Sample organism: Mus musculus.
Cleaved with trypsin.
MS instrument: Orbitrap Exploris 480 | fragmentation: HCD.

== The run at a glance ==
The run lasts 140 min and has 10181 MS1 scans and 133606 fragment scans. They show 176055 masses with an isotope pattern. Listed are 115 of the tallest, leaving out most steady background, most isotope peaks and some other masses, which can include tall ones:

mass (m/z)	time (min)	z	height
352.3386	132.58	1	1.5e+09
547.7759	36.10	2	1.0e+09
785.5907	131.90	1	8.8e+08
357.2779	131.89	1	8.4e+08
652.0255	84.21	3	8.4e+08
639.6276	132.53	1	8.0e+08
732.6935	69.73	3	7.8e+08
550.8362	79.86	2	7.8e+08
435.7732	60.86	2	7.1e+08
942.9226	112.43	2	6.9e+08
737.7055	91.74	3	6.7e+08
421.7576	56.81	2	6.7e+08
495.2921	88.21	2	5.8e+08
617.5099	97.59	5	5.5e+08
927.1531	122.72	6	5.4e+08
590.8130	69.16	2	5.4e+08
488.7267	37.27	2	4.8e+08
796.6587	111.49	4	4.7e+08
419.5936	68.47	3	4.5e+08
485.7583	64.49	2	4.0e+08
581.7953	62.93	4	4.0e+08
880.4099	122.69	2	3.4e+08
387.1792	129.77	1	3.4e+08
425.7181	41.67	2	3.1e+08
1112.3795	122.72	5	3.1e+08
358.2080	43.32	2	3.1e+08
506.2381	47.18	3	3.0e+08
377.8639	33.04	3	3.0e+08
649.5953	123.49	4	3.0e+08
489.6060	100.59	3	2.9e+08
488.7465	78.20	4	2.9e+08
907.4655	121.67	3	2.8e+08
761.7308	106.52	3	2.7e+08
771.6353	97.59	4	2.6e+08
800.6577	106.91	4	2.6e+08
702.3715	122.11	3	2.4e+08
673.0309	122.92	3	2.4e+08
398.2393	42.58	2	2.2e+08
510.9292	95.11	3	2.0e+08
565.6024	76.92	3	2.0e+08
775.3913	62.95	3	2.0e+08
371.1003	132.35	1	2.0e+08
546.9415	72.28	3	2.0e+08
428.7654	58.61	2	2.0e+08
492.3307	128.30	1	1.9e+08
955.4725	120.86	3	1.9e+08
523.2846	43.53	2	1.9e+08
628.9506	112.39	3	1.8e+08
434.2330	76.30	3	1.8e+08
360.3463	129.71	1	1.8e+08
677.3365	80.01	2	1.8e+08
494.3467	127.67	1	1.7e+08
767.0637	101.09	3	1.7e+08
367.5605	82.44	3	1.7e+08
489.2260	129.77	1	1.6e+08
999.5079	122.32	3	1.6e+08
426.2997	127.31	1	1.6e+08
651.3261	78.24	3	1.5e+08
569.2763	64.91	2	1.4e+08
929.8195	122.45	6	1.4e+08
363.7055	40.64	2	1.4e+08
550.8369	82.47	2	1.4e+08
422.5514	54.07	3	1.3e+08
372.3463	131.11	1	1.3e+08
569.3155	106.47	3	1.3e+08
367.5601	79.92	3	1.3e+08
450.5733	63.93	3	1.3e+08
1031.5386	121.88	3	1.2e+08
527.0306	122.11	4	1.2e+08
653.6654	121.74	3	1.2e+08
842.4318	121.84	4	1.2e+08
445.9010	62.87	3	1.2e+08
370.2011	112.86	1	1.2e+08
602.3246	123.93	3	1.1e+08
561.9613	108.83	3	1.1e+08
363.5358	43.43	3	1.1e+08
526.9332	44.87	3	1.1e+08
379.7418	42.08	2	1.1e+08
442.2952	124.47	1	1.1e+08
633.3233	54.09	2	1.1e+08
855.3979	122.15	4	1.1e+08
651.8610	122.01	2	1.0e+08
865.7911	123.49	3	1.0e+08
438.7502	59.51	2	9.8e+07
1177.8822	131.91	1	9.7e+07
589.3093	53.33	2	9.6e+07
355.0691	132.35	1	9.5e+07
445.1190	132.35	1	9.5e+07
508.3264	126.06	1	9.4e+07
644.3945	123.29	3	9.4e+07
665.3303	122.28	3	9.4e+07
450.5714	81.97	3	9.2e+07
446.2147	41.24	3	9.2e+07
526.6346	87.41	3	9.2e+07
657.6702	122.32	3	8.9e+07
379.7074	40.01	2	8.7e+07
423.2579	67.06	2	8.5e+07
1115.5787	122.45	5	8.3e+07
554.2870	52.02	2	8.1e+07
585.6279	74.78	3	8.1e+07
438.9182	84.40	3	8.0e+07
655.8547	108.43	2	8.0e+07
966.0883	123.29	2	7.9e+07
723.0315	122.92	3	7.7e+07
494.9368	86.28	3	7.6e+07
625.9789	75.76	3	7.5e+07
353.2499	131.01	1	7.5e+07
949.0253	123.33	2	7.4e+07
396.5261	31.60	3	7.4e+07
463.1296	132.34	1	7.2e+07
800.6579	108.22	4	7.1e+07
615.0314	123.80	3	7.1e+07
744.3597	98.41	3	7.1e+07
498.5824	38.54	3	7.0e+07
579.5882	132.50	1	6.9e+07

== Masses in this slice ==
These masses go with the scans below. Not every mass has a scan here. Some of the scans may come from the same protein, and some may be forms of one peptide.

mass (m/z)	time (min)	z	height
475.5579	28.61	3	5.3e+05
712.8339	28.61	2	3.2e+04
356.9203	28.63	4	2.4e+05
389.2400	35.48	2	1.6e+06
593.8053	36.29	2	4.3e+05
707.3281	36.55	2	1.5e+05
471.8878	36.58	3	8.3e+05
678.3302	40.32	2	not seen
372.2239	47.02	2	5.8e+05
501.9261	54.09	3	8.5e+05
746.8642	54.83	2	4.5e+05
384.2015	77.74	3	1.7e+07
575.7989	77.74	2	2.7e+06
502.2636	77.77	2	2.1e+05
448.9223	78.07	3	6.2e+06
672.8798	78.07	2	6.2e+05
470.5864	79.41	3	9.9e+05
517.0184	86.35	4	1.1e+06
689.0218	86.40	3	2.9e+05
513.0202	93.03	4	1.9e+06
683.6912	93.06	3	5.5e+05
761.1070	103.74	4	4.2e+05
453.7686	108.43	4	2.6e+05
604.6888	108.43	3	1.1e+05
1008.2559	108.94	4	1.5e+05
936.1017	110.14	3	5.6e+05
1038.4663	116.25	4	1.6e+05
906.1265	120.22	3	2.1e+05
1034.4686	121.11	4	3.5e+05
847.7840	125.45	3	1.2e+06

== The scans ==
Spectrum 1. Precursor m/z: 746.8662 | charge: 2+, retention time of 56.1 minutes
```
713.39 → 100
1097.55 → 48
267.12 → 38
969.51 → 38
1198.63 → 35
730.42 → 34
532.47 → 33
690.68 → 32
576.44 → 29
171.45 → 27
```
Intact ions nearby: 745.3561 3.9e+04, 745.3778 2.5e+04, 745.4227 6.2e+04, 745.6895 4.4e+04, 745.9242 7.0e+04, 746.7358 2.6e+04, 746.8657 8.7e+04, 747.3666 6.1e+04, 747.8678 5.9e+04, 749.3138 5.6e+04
Fragment matches:
a2 267.12
y6 713.39
y8 969.51
y9 1097.55
y10 1198.63
Candidates, best first: {"M(+15.99)FTQQQPQELAR": "probable, 90%"}
From: BTB/POZ domain-containing protein KCTD12 (Kctd12, Q6WVG3)

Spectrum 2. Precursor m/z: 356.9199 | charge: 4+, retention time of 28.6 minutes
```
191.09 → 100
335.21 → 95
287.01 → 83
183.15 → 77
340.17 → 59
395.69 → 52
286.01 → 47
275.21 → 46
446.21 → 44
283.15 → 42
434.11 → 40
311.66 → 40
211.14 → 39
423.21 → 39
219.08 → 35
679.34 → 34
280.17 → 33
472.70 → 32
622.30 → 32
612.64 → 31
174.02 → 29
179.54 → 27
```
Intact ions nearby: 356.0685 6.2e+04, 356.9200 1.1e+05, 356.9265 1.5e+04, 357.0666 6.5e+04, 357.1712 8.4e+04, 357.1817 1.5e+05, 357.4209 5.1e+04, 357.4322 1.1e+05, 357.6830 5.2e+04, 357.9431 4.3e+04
Fragment matches:
int PL-CO 183.15
a2 191.09
int PL 211.14
b2 219.08
y5++ 283.15
y6++ 311.66
y7++ 340.17
y8-H2O++ 395.69
y9-H2O++ 446.21
y6 622.30
y7 679.34
Candidates, best first: {"SMPLSTEGGGSHHK": "probable, 90%"}
From: Heterogeneous nuclear ribonucleoprotein L-like (Hnrnpll, Q921F4)

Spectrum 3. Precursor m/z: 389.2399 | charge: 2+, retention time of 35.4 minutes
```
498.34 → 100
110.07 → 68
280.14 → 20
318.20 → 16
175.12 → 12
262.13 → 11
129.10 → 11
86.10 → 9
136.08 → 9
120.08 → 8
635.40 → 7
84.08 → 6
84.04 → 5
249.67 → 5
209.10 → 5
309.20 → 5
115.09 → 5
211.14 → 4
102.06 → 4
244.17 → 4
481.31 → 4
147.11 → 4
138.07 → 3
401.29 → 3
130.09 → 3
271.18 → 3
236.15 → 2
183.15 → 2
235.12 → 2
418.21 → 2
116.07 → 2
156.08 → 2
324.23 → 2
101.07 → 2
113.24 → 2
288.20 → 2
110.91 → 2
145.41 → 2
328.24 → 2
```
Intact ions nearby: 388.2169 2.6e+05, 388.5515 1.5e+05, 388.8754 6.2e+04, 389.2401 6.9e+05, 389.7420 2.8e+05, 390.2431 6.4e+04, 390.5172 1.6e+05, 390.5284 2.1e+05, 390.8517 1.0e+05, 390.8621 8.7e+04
Fragment matches:
imm(L/I) 86.10
imm(H) 110.07
a2 115.09
y1 175.12
int PI-CO 183.15
int AH 209.10
int PI 211.14
int HP 235.12
y4++ 249.67
b3-H2O 262.13
y2-NH3 271.18
b3 280.14
y2 288.20
y5++ 318.20
y3 401.29
y4-NH3 481.31
y4 498.34
y5 635.40
Candidates, best first: {"AAHPILR": "secure, 99%"}
From: Sorting nexin-6 (Snx6, Q6P8X1)

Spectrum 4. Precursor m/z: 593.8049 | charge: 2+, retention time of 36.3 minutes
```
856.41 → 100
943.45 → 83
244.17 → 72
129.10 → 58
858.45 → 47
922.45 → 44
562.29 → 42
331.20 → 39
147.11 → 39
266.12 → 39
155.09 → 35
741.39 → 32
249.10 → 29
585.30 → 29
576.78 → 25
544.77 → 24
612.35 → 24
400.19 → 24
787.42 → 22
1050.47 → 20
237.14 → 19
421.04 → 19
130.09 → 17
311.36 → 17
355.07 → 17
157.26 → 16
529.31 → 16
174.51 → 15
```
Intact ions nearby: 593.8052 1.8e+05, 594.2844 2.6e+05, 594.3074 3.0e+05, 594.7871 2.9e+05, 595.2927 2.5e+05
Fragment matches:
y1-H2O 129.10
y1-NH3 130.09
y1 147.11
y2 244.17
y3 331.20
b4 400.19
b6 612.35
b7 741.39
y7 787.42
b8 856.41
b9 943.45
Candidates, best first: {"RAGDVLEDSPK": "secure, 99%"}
From: Hepatoma-derived growth factor (Hdgf, P51859)

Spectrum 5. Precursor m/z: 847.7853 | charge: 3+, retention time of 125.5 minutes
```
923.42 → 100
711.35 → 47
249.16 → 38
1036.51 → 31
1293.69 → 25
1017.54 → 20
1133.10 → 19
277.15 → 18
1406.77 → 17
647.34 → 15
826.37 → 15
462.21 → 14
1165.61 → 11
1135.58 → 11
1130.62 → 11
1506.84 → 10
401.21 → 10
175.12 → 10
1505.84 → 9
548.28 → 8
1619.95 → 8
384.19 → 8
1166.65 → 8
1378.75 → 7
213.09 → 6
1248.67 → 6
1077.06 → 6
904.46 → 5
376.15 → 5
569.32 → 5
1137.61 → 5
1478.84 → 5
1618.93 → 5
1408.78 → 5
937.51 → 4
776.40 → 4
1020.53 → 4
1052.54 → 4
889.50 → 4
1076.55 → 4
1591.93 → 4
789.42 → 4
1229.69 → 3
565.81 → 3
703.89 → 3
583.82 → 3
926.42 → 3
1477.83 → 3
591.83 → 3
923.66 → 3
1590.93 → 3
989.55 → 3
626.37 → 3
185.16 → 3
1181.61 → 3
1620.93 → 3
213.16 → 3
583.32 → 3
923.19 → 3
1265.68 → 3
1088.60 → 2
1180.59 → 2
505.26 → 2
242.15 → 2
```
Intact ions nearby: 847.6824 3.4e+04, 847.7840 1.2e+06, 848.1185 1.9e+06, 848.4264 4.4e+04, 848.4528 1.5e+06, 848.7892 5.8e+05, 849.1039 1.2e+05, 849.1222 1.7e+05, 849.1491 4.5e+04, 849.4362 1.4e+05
Fragment matches:
y1 175.12
int LV-CO 185.16
int PD 213.09
int LV 213.16
int LQ 242.15
a2 249.16
b2 277.15
int PDY 376.15
y3-NH3 384.19
y3 401.21
y7++ 462.21
b4 505.26
y4 548.28
b9++ 583.32
b9++ 13C 583.82
b10++ 647.34
b11++ 703.89
y5 711.35
y6 826.37
y7 923.42
b7 937.51
y8 1036.51
b8 1052.54
y17++ 1076.55
y18++ 1133.10
y9 1135.58
y10 1248.67
a10 1265.68
b10 1293.69
b11 1406.77
a12 1477.83
a12 13C 1478.84
b12 1505.84
b12 13C 1506.84
a13 1590.93
a13 13C 1591.93
b13 1618.93
b13 13C 1619.95
Candidates, best first: {"YILDYLRDLQLVLPDYFPER": "secure, 99%"}
From: BTB/POZ domain-containing protein KCTD12 (Kctd12, Q6WVG3)

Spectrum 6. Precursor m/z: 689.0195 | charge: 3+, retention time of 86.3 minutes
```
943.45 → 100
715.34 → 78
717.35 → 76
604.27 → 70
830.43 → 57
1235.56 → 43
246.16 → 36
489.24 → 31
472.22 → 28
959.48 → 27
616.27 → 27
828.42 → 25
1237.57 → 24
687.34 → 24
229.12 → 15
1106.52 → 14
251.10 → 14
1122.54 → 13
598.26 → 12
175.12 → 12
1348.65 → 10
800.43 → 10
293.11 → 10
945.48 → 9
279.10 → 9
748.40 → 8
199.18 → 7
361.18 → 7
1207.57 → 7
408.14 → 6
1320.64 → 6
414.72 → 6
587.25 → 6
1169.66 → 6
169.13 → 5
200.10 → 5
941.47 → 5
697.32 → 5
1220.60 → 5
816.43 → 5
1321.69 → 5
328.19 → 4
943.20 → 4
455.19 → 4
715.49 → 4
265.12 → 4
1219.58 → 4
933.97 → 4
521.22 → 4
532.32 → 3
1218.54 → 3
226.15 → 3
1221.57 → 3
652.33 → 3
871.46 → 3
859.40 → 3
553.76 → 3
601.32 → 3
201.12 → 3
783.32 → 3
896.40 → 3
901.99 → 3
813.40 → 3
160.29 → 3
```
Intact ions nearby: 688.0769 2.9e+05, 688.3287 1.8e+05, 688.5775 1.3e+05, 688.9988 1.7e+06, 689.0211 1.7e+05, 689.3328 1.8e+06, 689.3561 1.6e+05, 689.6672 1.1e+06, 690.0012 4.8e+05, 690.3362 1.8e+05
Fragment matches:
y1 175.12
b2 200.10
y4 532.32
y6 748.40
b7 783.32
y7-NH3 830.43
b8 896.40
y10 1169.66
Candidates, best first: {"AQM(+15.99)SPHDIPKPVTDFLPR": "probable, 90%"}
From: Leucine-rich repeat-containing protein 25 (Lrrc25, Q8K1T1)
Probable second peptide in the scan: RAEDGSVIDYELIDQDAR, 3+, precursor 689.00. Ions: y2 246.16, y3 361.18, b4 472.22, y4 489.24, y5 604.27, b6 616.27, b7 715.34, y6 717.35, b8 828.42, b9 943.45, y8 959.48, y9 1122.54, b11 1235.56, y10 1237.57

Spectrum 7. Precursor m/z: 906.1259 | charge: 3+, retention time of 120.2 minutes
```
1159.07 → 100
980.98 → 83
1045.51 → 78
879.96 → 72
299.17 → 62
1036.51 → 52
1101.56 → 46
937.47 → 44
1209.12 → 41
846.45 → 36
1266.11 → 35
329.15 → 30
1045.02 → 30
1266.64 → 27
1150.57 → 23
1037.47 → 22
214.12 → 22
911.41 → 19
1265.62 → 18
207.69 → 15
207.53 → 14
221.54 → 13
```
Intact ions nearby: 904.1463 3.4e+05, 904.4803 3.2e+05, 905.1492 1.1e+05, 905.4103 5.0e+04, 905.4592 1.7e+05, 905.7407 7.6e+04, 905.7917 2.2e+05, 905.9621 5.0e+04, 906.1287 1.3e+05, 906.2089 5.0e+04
Fragment matches:
int NV 214.12
b3 299.17
int NVD 329.15
y7 846.45
y16++ 879.96
y17++ 937.47
y18++ 980.98
y19-NH3++ 1036.51
y19++ 1045.02
y19++ 13C 1045.51
y20++ 1101.56
y21-NH3++ 1150.57
y21++ 1159.07
y23++ 1265.62
Candidates, best first: {"AINVDLQSDAALQVDISDALSERDR with an M+2 precursor": "probable, 90%"}
From: Sorting nexin-6 (Snx6, Q6P8X1)

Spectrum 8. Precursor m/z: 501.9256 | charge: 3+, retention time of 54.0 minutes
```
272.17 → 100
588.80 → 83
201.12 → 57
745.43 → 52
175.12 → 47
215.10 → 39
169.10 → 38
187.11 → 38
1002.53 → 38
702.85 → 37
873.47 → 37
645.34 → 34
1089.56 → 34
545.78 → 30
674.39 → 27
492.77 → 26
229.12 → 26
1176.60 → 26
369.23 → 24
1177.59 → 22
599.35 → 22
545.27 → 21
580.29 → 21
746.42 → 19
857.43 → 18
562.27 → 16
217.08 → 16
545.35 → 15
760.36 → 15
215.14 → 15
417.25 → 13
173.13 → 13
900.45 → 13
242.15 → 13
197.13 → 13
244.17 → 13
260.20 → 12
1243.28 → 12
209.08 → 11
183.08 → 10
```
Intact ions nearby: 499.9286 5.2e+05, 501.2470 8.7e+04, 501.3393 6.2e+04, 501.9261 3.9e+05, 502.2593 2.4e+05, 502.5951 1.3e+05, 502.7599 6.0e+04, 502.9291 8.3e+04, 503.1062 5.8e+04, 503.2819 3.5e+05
Fragment matches:
int LS-CO 173.13
y1 175.12
a2 187.11
int LS 201.12
b2 215.10
int SE 217.08
int DL 229.12
y3 417.25
y8-H2O++ 492.77
y10-NH3++ 580.29
y10++ 588.80
y11++ 645.34
y5 674.39
y12++ 702.85
y6 745.43
y8 1002.53
y9 1089.56
y10 1176.60
Candidates, best first: {"VDLSSEQAEKLER": "secure, 99%"}
From: Protein FAM98B (Fam98b, Q80VD1)

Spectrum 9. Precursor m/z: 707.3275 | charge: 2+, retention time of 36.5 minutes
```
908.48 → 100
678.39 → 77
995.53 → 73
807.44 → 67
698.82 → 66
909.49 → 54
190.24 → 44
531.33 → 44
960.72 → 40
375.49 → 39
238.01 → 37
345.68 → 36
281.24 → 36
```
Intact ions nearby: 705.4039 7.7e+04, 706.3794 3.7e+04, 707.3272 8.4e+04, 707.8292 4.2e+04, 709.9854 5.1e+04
Fragment matches:
y4 531.33
y5 678.39
prec-NH3++ 698.82
y6 807.44
y7 908.48
y8 995.53
Candidates, best first: {"EDSSSTEFVEKR": "probable, 90%"}
From: Sorting nexin-2 (Snx2, Q9CWK8)

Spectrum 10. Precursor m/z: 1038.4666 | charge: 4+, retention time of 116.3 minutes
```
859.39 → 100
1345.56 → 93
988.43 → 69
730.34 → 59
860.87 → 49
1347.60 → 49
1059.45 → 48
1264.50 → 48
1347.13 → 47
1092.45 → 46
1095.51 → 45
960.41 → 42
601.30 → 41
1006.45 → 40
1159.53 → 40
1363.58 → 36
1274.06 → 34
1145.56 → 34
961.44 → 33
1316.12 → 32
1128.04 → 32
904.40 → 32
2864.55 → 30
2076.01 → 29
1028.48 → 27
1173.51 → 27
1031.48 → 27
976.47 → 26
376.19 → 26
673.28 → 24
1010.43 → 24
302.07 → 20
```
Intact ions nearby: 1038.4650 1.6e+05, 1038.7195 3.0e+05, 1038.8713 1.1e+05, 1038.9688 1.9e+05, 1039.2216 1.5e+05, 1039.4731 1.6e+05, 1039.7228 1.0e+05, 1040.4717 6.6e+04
Fragment matches:
int DIF 376.19
b5 601.30
b12++ 673.28
b6 730.34
b7 859.39
b15++ 860.87
y7 904.40
y17++ 960.41
b8 988.43
y28+++ 1031.48
b9 1059.45
y9 1092.45
y21++ 1159.53
b10 1173.51
y11 1264.50
b12 1345.56
y24++ 1347.13
y12 1363.58
Candidates, best first: {"SRDEIEEEANGDIFDIEIGVSDPEKVGDGMNAYM(+15.99)AYR": "probable, 85%"}
From: Sorting nexin-2 (Snx2, Q9CWK8)

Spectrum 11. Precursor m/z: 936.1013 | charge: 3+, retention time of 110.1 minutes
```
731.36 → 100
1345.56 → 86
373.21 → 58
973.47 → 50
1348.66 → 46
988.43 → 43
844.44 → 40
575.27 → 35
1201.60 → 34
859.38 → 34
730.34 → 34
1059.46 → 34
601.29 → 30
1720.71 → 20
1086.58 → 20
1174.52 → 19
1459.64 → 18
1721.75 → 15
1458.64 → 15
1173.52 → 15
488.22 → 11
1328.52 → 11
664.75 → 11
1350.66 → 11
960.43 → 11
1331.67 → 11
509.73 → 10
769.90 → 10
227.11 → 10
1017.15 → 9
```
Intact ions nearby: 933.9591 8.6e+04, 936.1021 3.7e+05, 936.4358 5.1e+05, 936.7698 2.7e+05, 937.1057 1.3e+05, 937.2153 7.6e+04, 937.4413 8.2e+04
Compared with scan 10, the neutral mass is about 1344.56 Da lighter. The peaks in common include that scan's b5, b6, b7, b8, b9, b10 and b12.
Fragment matches:
int PE 227.11
y3 373.21
y5 575.27
b5 601.29
b6 730.34
y7 731.36
y8 844.44
b7 859.38
a8 960.43
y9 973.47
b8 988.43
b9 1059.46
y10 1086.58
b10 1173.52
b10 13C 1174.52
y11 1201.60
b12-NH3 1328.52
b12 1345.56
y12 1348.66
b13 1458.64
b13 13C 1459.64
b15 1720.71
Candidates, best first: {"SRDEIEEEANGDIFDIEIGVSDPEK": "secure, 99%"}
From: Sorting nexin-2 (Snx2, Q9CWK8)

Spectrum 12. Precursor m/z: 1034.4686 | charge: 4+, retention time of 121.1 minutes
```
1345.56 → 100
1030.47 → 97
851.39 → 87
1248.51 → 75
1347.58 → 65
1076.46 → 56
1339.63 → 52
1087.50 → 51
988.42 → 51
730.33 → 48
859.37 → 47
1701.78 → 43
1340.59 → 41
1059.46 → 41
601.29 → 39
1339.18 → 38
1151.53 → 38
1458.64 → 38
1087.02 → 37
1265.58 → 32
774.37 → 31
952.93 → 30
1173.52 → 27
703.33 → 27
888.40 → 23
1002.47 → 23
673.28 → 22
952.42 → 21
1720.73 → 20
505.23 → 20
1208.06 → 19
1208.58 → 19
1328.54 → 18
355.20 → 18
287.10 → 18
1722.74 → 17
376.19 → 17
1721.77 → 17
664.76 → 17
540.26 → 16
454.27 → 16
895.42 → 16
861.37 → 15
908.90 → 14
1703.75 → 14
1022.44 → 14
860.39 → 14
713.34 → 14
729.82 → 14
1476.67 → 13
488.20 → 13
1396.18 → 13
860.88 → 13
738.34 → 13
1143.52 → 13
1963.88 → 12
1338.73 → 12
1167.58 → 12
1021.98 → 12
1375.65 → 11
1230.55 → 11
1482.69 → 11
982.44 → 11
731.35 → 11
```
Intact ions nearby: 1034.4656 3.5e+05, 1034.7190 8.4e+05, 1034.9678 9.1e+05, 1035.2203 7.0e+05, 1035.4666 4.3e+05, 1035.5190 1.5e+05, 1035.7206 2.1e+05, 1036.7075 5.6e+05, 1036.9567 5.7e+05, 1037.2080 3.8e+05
Compared with scan 10, this peptide measures about 15.99 Da lighter. Recurring here: scan 10's b6, b7, b8, b9, b10, b12, b12++ and b15++. Shifted by that mass, divided by the ion's charge: that scan's y7 to 888.40, y9 to 1076.46, y11 to 1248.51, y12 to 1347.58, y17++ to 952.42.
Fragment matches:
int NGD 287.10
int PEK 355.20
int DIF 376.19
int PEKV 454.27
b4 488.20
int FDIE 505.23
y4 540.26
b5 601.29
b12-NH3++ 664.76
b12++ 673.28
y5 703.33
b13++ 729.82
b6 730.33
y13++ 738.34
y6 774.37
y15++ 851.39
b7 859.37
b15++ 860.88
y7 888.40
y16++ 908.90
y17++ 952.42
y17++ 13C 952.93
b8 988.42
y19++ 1030.47
b9 1059.46
y9 1076.46
y20++ 1087.02
y21++ 1151.53
b10 1173.52
y22++ 1208.06
b11 1230.55
y11 1248.51
y23++ 1265.58
b12-NH3 1328.54
b12 1345.56
y12 1347.58
b13 1458.64
y15 1701.78
b15 1720.73
Candidates, best first: {"SRDEIEEEANGDIFDIEIGVSDPEKVGDGMNAYMAYR": "secure, 99%"}
From: Sorting nexin-2 (Snx2, Q9CWK8)

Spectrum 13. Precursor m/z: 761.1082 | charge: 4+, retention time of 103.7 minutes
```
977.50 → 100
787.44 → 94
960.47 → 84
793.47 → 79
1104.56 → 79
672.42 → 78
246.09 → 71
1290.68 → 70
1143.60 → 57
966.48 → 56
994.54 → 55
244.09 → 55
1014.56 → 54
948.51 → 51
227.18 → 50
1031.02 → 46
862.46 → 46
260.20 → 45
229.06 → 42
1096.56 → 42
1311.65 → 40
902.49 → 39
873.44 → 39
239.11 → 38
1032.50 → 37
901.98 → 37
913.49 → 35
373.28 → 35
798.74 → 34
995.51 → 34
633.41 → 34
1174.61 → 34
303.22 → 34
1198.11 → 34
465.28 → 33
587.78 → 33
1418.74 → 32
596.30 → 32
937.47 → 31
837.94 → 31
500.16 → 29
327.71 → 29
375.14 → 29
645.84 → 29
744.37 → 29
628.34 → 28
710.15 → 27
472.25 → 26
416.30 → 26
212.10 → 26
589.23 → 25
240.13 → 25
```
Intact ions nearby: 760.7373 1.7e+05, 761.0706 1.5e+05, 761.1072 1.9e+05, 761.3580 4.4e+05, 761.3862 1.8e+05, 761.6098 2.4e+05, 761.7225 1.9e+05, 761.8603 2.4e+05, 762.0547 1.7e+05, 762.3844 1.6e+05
Fragment matches:
b2-NH3 229.06
b2 246.09
y2 303.22
b3 375.14
y3 416.30
y10++ 645.84
y5 672.42
y6 787.44
y18+++ 798.74
y13++ 837.94
y14++ 901.98
y8 1014.56
y16++ 1031.02
y17++ 1104.56
y9 1143.60
y10 1290.68
y11 1418.74
Candidates, best first: {"MNESDAWFEEKQQQFENLDQQLRK": "secure, 99%"}
From: Sorting nexin-2 (Snx2, Q9CWK8)

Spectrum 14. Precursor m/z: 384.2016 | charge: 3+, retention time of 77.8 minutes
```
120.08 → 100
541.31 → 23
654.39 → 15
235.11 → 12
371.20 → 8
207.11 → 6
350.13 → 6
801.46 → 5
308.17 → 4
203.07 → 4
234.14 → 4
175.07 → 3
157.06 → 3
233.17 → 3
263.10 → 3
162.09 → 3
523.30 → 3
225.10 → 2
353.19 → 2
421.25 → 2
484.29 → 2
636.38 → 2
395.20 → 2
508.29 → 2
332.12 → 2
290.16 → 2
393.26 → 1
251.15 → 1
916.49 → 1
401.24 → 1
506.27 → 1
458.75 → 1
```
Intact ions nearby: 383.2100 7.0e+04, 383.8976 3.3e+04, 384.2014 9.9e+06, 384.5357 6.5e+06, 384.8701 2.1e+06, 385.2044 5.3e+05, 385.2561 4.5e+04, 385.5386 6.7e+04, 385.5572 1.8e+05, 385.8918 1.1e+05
Fragment matches:
imm(F) 120.08
int SD-CO 175.07
int SD 203.07
a2 207.11
int HS 225.10
y2 234.14
b2 235.11
int LH 251.15
int DF 263.10
int GLH 308.17
b3-H2O 332.12
b3 350.13
y3-H2O 353.19
y3 371.20
int GLHS 395.20
y7++ 401.24
int LGLH 421.25
y8++ 458.75
y4 484.29
y5-H2O 523.30
y5 541.31
y6-H2O 636.38
y6 654.39
y7 801.46
y8 916.49
Candidates, best first: {"FSDFLGLHSK": "secure, 99%"}
From: Sorting nexin-2 (Snx2, Q9CWK8)

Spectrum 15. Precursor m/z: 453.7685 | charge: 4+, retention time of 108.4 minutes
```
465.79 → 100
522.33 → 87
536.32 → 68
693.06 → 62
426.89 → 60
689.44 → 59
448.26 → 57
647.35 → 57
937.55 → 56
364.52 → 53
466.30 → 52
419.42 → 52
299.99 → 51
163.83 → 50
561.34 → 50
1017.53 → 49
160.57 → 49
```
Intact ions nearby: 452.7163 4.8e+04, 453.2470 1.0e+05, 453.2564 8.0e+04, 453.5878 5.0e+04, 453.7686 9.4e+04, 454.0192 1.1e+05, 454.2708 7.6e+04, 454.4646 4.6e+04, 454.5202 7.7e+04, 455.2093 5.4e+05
Fragment matches:
y4 448.26
y9++ 465.79
y10++ 522.33
y5 561.34
y6 689.44
Candidates, best first: {"FLHGNVTLGALKLPFGK": "probable, 90%"}
From: Ubiquitin-like protein 3 (Ubl3, Q9Z2M6)

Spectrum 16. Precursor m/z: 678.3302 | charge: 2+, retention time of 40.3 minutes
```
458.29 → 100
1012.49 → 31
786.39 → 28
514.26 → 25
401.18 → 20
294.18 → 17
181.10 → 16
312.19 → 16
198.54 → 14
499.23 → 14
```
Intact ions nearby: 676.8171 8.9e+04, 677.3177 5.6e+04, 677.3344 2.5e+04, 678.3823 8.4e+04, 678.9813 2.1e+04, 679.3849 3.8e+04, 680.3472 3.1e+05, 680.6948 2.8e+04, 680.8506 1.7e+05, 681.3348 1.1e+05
Fragment matches:
int TLP-H2O 294.18
int TLP 312.19
y7 786.39
y9 1012.49
Candidates, best first: {"ETLPEPNSQGQR": "uncertain, 60%"}
From: Ubiquitin-like protein 3 (Ubl3, Q9Z2M6), if the peptide is right

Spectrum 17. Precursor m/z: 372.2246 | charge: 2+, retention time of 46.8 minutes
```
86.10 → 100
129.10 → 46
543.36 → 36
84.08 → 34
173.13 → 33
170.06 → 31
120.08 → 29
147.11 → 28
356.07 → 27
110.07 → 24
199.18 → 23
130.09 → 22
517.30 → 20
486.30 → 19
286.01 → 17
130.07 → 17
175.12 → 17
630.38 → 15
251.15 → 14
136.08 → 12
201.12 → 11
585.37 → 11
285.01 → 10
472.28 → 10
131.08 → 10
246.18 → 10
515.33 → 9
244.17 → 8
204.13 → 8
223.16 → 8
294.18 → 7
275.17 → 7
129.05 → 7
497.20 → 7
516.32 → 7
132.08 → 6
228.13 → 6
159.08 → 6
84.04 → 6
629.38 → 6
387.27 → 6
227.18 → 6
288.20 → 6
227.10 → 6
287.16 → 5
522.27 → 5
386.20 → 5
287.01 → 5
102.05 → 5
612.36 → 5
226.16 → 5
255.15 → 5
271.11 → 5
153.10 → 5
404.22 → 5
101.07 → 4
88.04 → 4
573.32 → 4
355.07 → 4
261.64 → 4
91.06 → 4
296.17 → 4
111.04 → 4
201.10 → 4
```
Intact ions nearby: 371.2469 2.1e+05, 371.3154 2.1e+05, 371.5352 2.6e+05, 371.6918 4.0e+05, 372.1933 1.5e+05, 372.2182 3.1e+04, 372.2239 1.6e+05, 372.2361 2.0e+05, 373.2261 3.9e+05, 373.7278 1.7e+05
Fragment matches:
imm(L/I) 86.10
a2 131.08
b2 159.08
y1 175.12
y2-NH3 255.15
b5 472.28
y4 486.30
y5 585.37
Candidates, best first: {"SAVTLPR": "favoured, 75%"}
From: MAP7 domain-containing protein 1 (Map7d1, A2AJI0), if the peptide is right

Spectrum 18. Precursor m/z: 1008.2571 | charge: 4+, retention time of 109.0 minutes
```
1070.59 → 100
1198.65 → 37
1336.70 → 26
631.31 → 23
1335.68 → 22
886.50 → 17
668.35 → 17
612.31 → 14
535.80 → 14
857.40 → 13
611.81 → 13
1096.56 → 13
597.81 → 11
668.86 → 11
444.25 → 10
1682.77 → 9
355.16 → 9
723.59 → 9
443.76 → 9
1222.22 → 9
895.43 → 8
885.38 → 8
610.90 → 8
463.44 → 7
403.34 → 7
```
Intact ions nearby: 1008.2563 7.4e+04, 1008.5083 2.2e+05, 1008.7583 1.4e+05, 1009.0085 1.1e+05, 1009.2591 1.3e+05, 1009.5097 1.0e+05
Fragment matches:
int EPQ 355.16
y8++ 443.76
y8++ 13C 444.25
y10++ 535.80
b12++ 611.81
b12++ 13C 612.31
int PLGYAE 631.31
b13++ 668.35
y8 886.50
y10 1070.59
b21++ 1096.56
y12 1198.65
b13 1335.68
Candidates, best first: {"GVHKEGSLGDELLPLGYAEPEPQEGASAGAPSPTLELASR": "uncertain, 60%"}
From: BTB/POZ domain-containing protein KCTD12 (Kctd12, Q6WVG3), if the peptide is right

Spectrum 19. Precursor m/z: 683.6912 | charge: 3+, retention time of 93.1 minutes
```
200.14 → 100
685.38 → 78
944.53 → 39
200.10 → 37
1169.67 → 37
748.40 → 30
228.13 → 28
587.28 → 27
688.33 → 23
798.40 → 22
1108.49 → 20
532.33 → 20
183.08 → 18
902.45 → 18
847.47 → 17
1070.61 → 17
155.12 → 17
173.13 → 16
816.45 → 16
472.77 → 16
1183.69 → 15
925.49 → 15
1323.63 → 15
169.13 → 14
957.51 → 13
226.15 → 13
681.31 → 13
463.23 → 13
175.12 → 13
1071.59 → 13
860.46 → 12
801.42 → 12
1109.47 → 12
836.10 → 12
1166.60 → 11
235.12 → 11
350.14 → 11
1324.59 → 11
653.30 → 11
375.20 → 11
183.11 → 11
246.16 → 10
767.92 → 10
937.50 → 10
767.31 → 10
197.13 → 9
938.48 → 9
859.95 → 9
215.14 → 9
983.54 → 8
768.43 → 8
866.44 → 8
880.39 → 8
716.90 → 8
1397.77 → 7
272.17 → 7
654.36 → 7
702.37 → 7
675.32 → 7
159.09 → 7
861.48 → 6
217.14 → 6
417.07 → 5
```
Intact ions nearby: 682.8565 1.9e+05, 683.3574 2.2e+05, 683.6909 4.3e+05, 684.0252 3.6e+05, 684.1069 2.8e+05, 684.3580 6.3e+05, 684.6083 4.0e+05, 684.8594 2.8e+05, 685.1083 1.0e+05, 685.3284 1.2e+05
Compared with scan 6, this peptide measures about 15.98 Da lighter. Recurring here: that scan's b2, y1, y4, y6 and y10. Moved by the same mass: scan 6's b7 to 767.31, b8 to 880.39.
Fragment matches:
y1 175.12
b2-NH3 183.08
b2 200.10
y2 272.17
int PHDI 463.23
y8++ 472.77
y4 532.33
y6 748.40
b7 767.31
y13++ 767.92
y14++ 816.45
y7 847.47
y15++ 859.95
y15++ 13C 860.46
b8 880.39
y16++ 925.49
y8 944.53
y10 1169.67
y12 1397.77
Candidates, best first: {"AQMSPHDIPKPVTDFLPR": "secure, 99%"}
From: Leucine-rich repeat-containing protein 25 (Lrrc25, Q8K1T1)

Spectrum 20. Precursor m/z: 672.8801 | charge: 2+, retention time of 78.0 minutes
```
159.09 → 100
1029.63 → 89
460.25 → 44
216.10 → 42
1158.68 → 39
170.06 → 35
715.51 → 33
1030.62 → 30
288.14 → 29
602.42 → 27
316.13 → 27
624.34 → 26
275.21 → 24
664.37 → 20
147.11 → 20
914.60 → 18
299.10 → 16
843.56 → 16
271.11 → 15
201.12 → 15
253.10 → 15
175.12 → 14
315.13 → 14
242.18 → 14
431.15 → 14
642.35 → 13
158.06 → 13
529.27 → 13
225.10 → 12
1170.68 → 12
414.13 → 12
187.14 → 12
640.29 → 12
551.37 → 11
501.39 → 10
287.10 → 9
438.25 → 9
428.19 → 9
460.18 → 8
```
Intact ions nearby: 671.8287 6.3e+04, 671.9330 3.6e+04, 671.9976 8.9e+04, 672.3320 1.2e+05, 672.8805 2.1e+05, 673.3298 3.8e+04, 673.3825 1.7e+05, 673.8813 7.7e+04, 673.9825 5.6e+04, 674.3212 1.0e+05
Fragment matches:
y1 147.11
imm(W) 159.09
int LK 242.18
y2 275.21
a2 288.14
int DAQ 315.13
b2 316.13
b3 431.15
y5 602.42
prec-NH3++ 664.37
y6 715.51
y7 843.56
y8 914.60
y9 1029.63
y10 1158.68
Candidates, best first: {"WEDAQITLLKK": "secure, 99%"}
From: Sorting nexin-2 (Snx2, Q9CWK8)

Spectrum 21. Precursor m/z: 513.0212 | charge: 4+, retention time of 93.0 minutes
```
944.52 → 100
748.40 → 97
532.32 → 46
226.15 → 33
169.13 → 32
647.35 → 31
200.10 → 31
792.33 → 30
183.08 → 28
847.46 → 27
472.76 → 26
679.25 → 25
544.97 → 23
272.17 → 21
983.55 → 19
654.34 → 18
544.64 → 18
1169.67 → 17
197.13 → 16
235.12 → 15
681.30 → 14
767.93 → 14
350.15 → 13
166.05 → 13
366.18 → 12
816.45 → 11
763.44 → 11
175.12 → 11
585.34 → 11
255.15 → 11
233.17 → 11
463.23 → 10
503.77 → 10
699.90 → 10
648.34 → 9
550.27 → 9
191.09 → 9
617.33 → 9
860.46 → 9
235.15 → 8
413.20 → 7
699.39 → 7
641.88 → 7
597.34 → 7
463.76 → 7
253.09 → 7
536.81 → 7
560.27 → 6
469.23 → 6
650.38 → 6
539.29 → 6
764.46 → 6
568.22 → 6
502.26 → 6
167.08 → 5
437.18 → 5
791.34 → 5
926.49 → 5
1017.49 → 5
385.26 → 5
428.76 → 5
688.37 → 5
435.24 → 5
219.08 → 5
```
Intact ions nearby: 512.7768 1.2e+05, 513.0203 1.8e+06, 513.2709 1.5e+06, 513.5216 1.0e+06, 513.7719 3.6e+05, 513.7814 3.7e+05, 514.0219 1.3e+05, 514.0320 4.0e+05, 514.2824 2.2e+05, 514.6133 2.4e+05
Same neutral mass as scan 19, at another charge and at about the same time. Recurring here: scan 19's y4, y6, y7, y8, y8++, y10, y13++ and y14++.
Fragment matches:
int PV-CO 169.13
y1 175.12
b2-NH3 183.08
int MS-CO 191.09
int PV 197.13
b2 200.10
int MS 219.08
int PK 226.15
int PH 235.12
int HD 253.09
y2-NH3 255.15
y2 272.17
int PHD 350.15
int HDI 366.18
y3 385.26
int PVTD 413.20
int SPHD 437.18
int PHDI 463.23
y8-H2O++ 463.76
y8++ 472.76
y4 532.32
y9++ 536.81
y14+++ 544.64
y14+++ 13C 544.97
int PVTDF 560.27
y10++ 585.34
y16+++ 617.33
y11++ 641.88
y5 647.35
y12++ 699.39
y12++ 13C 699.90
y6 748.40
y13++ 767.93
y14++ 816.45
y7 847.46
y8 944.52
y10 1169.67
Candidates, best first: {"AQMSPHDIPKPVTDFLPR": "secure, 99%"}
From: Leucine-rich repeat-containing protein 25 (Lrrc25, Q8K1T1)

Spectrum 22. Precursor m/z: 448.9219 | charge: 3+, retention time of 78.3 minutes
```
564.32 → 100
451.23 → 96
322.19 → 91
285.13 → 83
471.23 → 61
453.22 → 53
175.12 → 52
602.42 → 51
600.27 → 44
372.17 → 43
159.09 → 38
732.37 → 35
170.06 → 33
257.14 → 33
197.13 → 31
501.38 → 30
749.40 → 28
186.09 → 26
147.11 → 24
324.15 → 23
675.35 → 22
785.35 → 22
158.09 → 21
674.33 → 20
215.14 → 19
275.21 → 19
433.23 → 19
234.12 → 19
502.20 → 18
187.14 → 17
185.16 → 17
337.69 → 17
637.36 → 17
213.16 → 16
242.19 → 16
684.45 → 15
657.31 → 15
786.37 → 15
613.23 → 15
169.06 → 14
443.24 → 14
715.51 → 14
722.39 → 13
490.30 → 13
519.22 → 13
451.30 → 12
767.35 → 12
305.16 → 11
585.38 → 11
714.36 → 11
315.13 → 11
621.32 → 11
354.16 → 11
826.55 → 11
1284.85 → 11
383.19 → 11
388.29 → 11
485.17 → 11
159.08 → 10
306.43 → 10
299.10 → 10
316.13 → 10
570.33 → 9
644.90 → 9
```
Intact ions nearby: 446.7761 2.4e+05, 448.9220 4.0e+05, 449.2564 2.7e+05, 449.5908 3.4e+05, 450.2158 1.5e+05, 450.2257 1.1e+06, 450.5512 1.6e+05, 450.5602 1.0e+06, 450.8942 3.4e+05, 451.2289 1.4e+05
The same neutral mass as scan 20, in a different charge state and at about the same time. The peaks in common include that scan's b2, y1, y2, y5 and y6.
Fragment matches:
y1 147.11
imm(W) 159.09
y2 275.21
b2 316.13
y3 388.29
prec-NH3+++ 443.24
y4 501.38
b4 502.20
y5 602.42
b5-NH3 613.23
y6 715.51
y7-NH3 826.55
Candidates, best first: {"WEDAQITLLKK": "secure, 99%"}
From: Sorting nexin-2 (Snx2, Q9CWK8)

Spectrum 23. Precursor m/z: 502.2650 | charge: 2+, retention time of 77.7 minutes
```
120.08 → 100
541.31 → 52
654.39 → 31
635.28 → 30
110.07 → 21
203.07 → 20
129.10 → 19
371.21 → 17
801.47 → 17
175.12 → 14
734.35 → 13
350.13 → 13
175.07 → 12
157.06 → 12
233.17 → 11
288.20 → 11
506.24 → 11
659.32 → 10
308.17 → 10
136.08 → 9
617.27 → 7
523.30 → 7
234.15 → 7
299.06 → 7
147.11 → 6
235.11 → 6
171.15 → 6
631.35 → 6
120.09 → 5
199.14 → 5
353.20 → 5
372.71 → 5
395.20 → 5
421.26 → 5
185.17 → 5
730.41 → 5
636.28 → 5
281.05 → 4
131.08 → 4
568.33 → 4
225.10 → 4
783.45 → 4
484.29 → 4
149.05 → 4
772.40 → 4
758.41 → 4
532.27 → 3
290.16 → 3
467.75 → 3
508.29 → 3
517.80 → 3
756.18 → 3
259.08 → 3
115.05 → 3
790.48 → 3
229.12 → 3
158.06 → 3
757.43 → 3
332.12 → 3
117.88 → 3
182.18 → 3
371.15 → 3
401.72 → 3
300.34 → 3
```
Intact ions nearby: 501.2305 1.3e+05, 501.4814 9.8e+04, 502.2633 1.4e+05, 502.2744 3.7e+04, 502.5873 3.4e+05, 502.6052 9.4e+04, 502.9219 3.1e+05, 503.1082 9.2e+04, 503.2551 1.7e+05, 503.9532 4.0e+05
Relative to scan 14, the neutral mass is about 147.07 Da lighter. Recurring here: that scan's y2, y3, y4, y5, y6 and y7. Moved by the same mass: that scan's b3 to 203.07 (b2 here).
Fragment matches:
imm(H) 110.07
imm(F) 120.08
y1-H2O 129.10
y1 147.11
a2 175.07
b2 203.07
int HS 225.10
y2 234.15
int GLH 308.17
b3-H2O 332.12
b3 350.13
y3-H2O 353.20
y3 371.21
int GLHS 395.20
int LGLH 421.26
y4 484.29
y5-H2O 523.30
y5 541.31
y6 654.39
y7-H2O 783.45
y7 801.47
Candidates, best first: {"SDFLGLHSK": "secure, 99%"}
From: Sorting nexin-2 (Snx2, Q9CWK8)

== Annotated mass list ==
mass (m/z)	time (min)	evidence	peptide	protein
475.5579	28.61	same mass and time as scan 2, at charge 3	SMPLSTEGGGSHHK	Hnrnpll
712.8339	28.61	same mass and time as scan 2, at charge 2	SMPLSTEGGGSHHK	Hnrnpll
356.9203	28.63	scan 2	SMPLSTEGGGSHHK	Hnrnpll
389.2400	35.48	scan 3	AAHPILR	Snx6
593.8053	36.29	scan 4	RAGDVLEDSPK	Hdgf
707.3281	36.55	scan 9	EDSSSTEFVEKR	Snx2
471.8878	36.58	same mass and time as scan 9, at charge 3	EDSSSTEFVEKR	Snx2
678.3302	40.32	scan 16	ETLPEPNSQGQR (uncertain)	Ubl3, if the peptide is right
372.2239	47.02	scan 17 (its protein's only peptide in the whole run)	SAVTLPR (uncertain)	Map7d1, if the peptide is right (rests on one peptide)
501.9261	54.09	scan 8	VDLSSEQAEKLER	Fam98b
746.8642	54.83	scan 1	M(+15.99)FTQQQPQELAR	Kctd12
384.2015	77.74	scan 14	FSDFLGLHSK	Snx2
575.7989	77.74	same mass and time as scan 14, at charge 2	FSDFLGLHSK	Snx2
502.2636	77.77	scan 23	SDFLGLHSK	Snx2
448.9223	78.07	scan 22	WEDAQITLLKK	Snx2
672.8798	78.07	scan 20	WEDAQITLLKK	Snx2
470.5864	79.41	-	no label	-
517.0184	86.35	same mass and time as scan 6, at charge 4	AQM(+15.99)SPHDIPKPVTDFLPR	Lrrc25
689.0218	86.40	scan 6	AQM(+15.99)SPHDIPKPVTDFLPR	Lrrc25
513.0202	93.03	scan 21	AQMSPHDIPKPVTDFLPR	Lrrc25
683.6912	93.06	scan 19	AQMSPHDIPKPVTDFLPR	Lrrc25
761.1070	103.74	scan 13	MNESDAWFEEKQQQFENLDQQLRK	Snx2
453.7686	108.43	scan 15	FLHGNVTLGALKLPFGK	Ubl3
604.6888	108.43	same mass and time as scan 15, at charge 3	FLHGNVTLGALKLPFGK	Ubl3
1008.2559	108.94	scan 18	GVHKEGSLGDELLPLGYAEPEPQEGASAGAPSPTLELASR (uncertain)	Kctd12, if the peptide is right
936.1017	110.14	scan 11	SRDEIEEEANGDIFDIEIGVSDPEK	Snx2
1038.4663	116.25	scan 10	SRDEIEEEANGDIFDIEIGVSDPEKVGDGMNAYM(+15.99)AYR	Snx2
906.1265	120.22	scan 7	AINVDLQSDAALQVDISDALSERDR with an M+2 precursor	Snx6
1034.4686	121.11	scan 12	SRDEIEEEANGDIFDIEIGVSDPEKVGDGMNAYMAYR	Snx2
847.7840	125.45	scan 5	YILDYLRDLQLVLPDYFPER	Kctd12

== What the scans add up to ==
- Scans 1 and 5: 2 peptides of BTB/POZ domain-containing protein KCTD12 (Kctd12, Q6WVG3). These scans cover residues 63-74 and 91-110 of its 327 residues. Scan 18 may belong here too.
- Scans 3 and 7: 2 peptides of Sorting nexin-6 (Snx6, Q6P8X1). These scans cover residues 21-45 and 152-158 of its 406 residues.
- Scans 9, 10, 11, 12, 13, 14, 20, 22 and 23: 7 peptides of Sorting nexin-2 (Snx2, Q9CWK8). These scans cover residues 127-163, 184-193, 224-235, 299-322 and 417-427 of its 519 residues.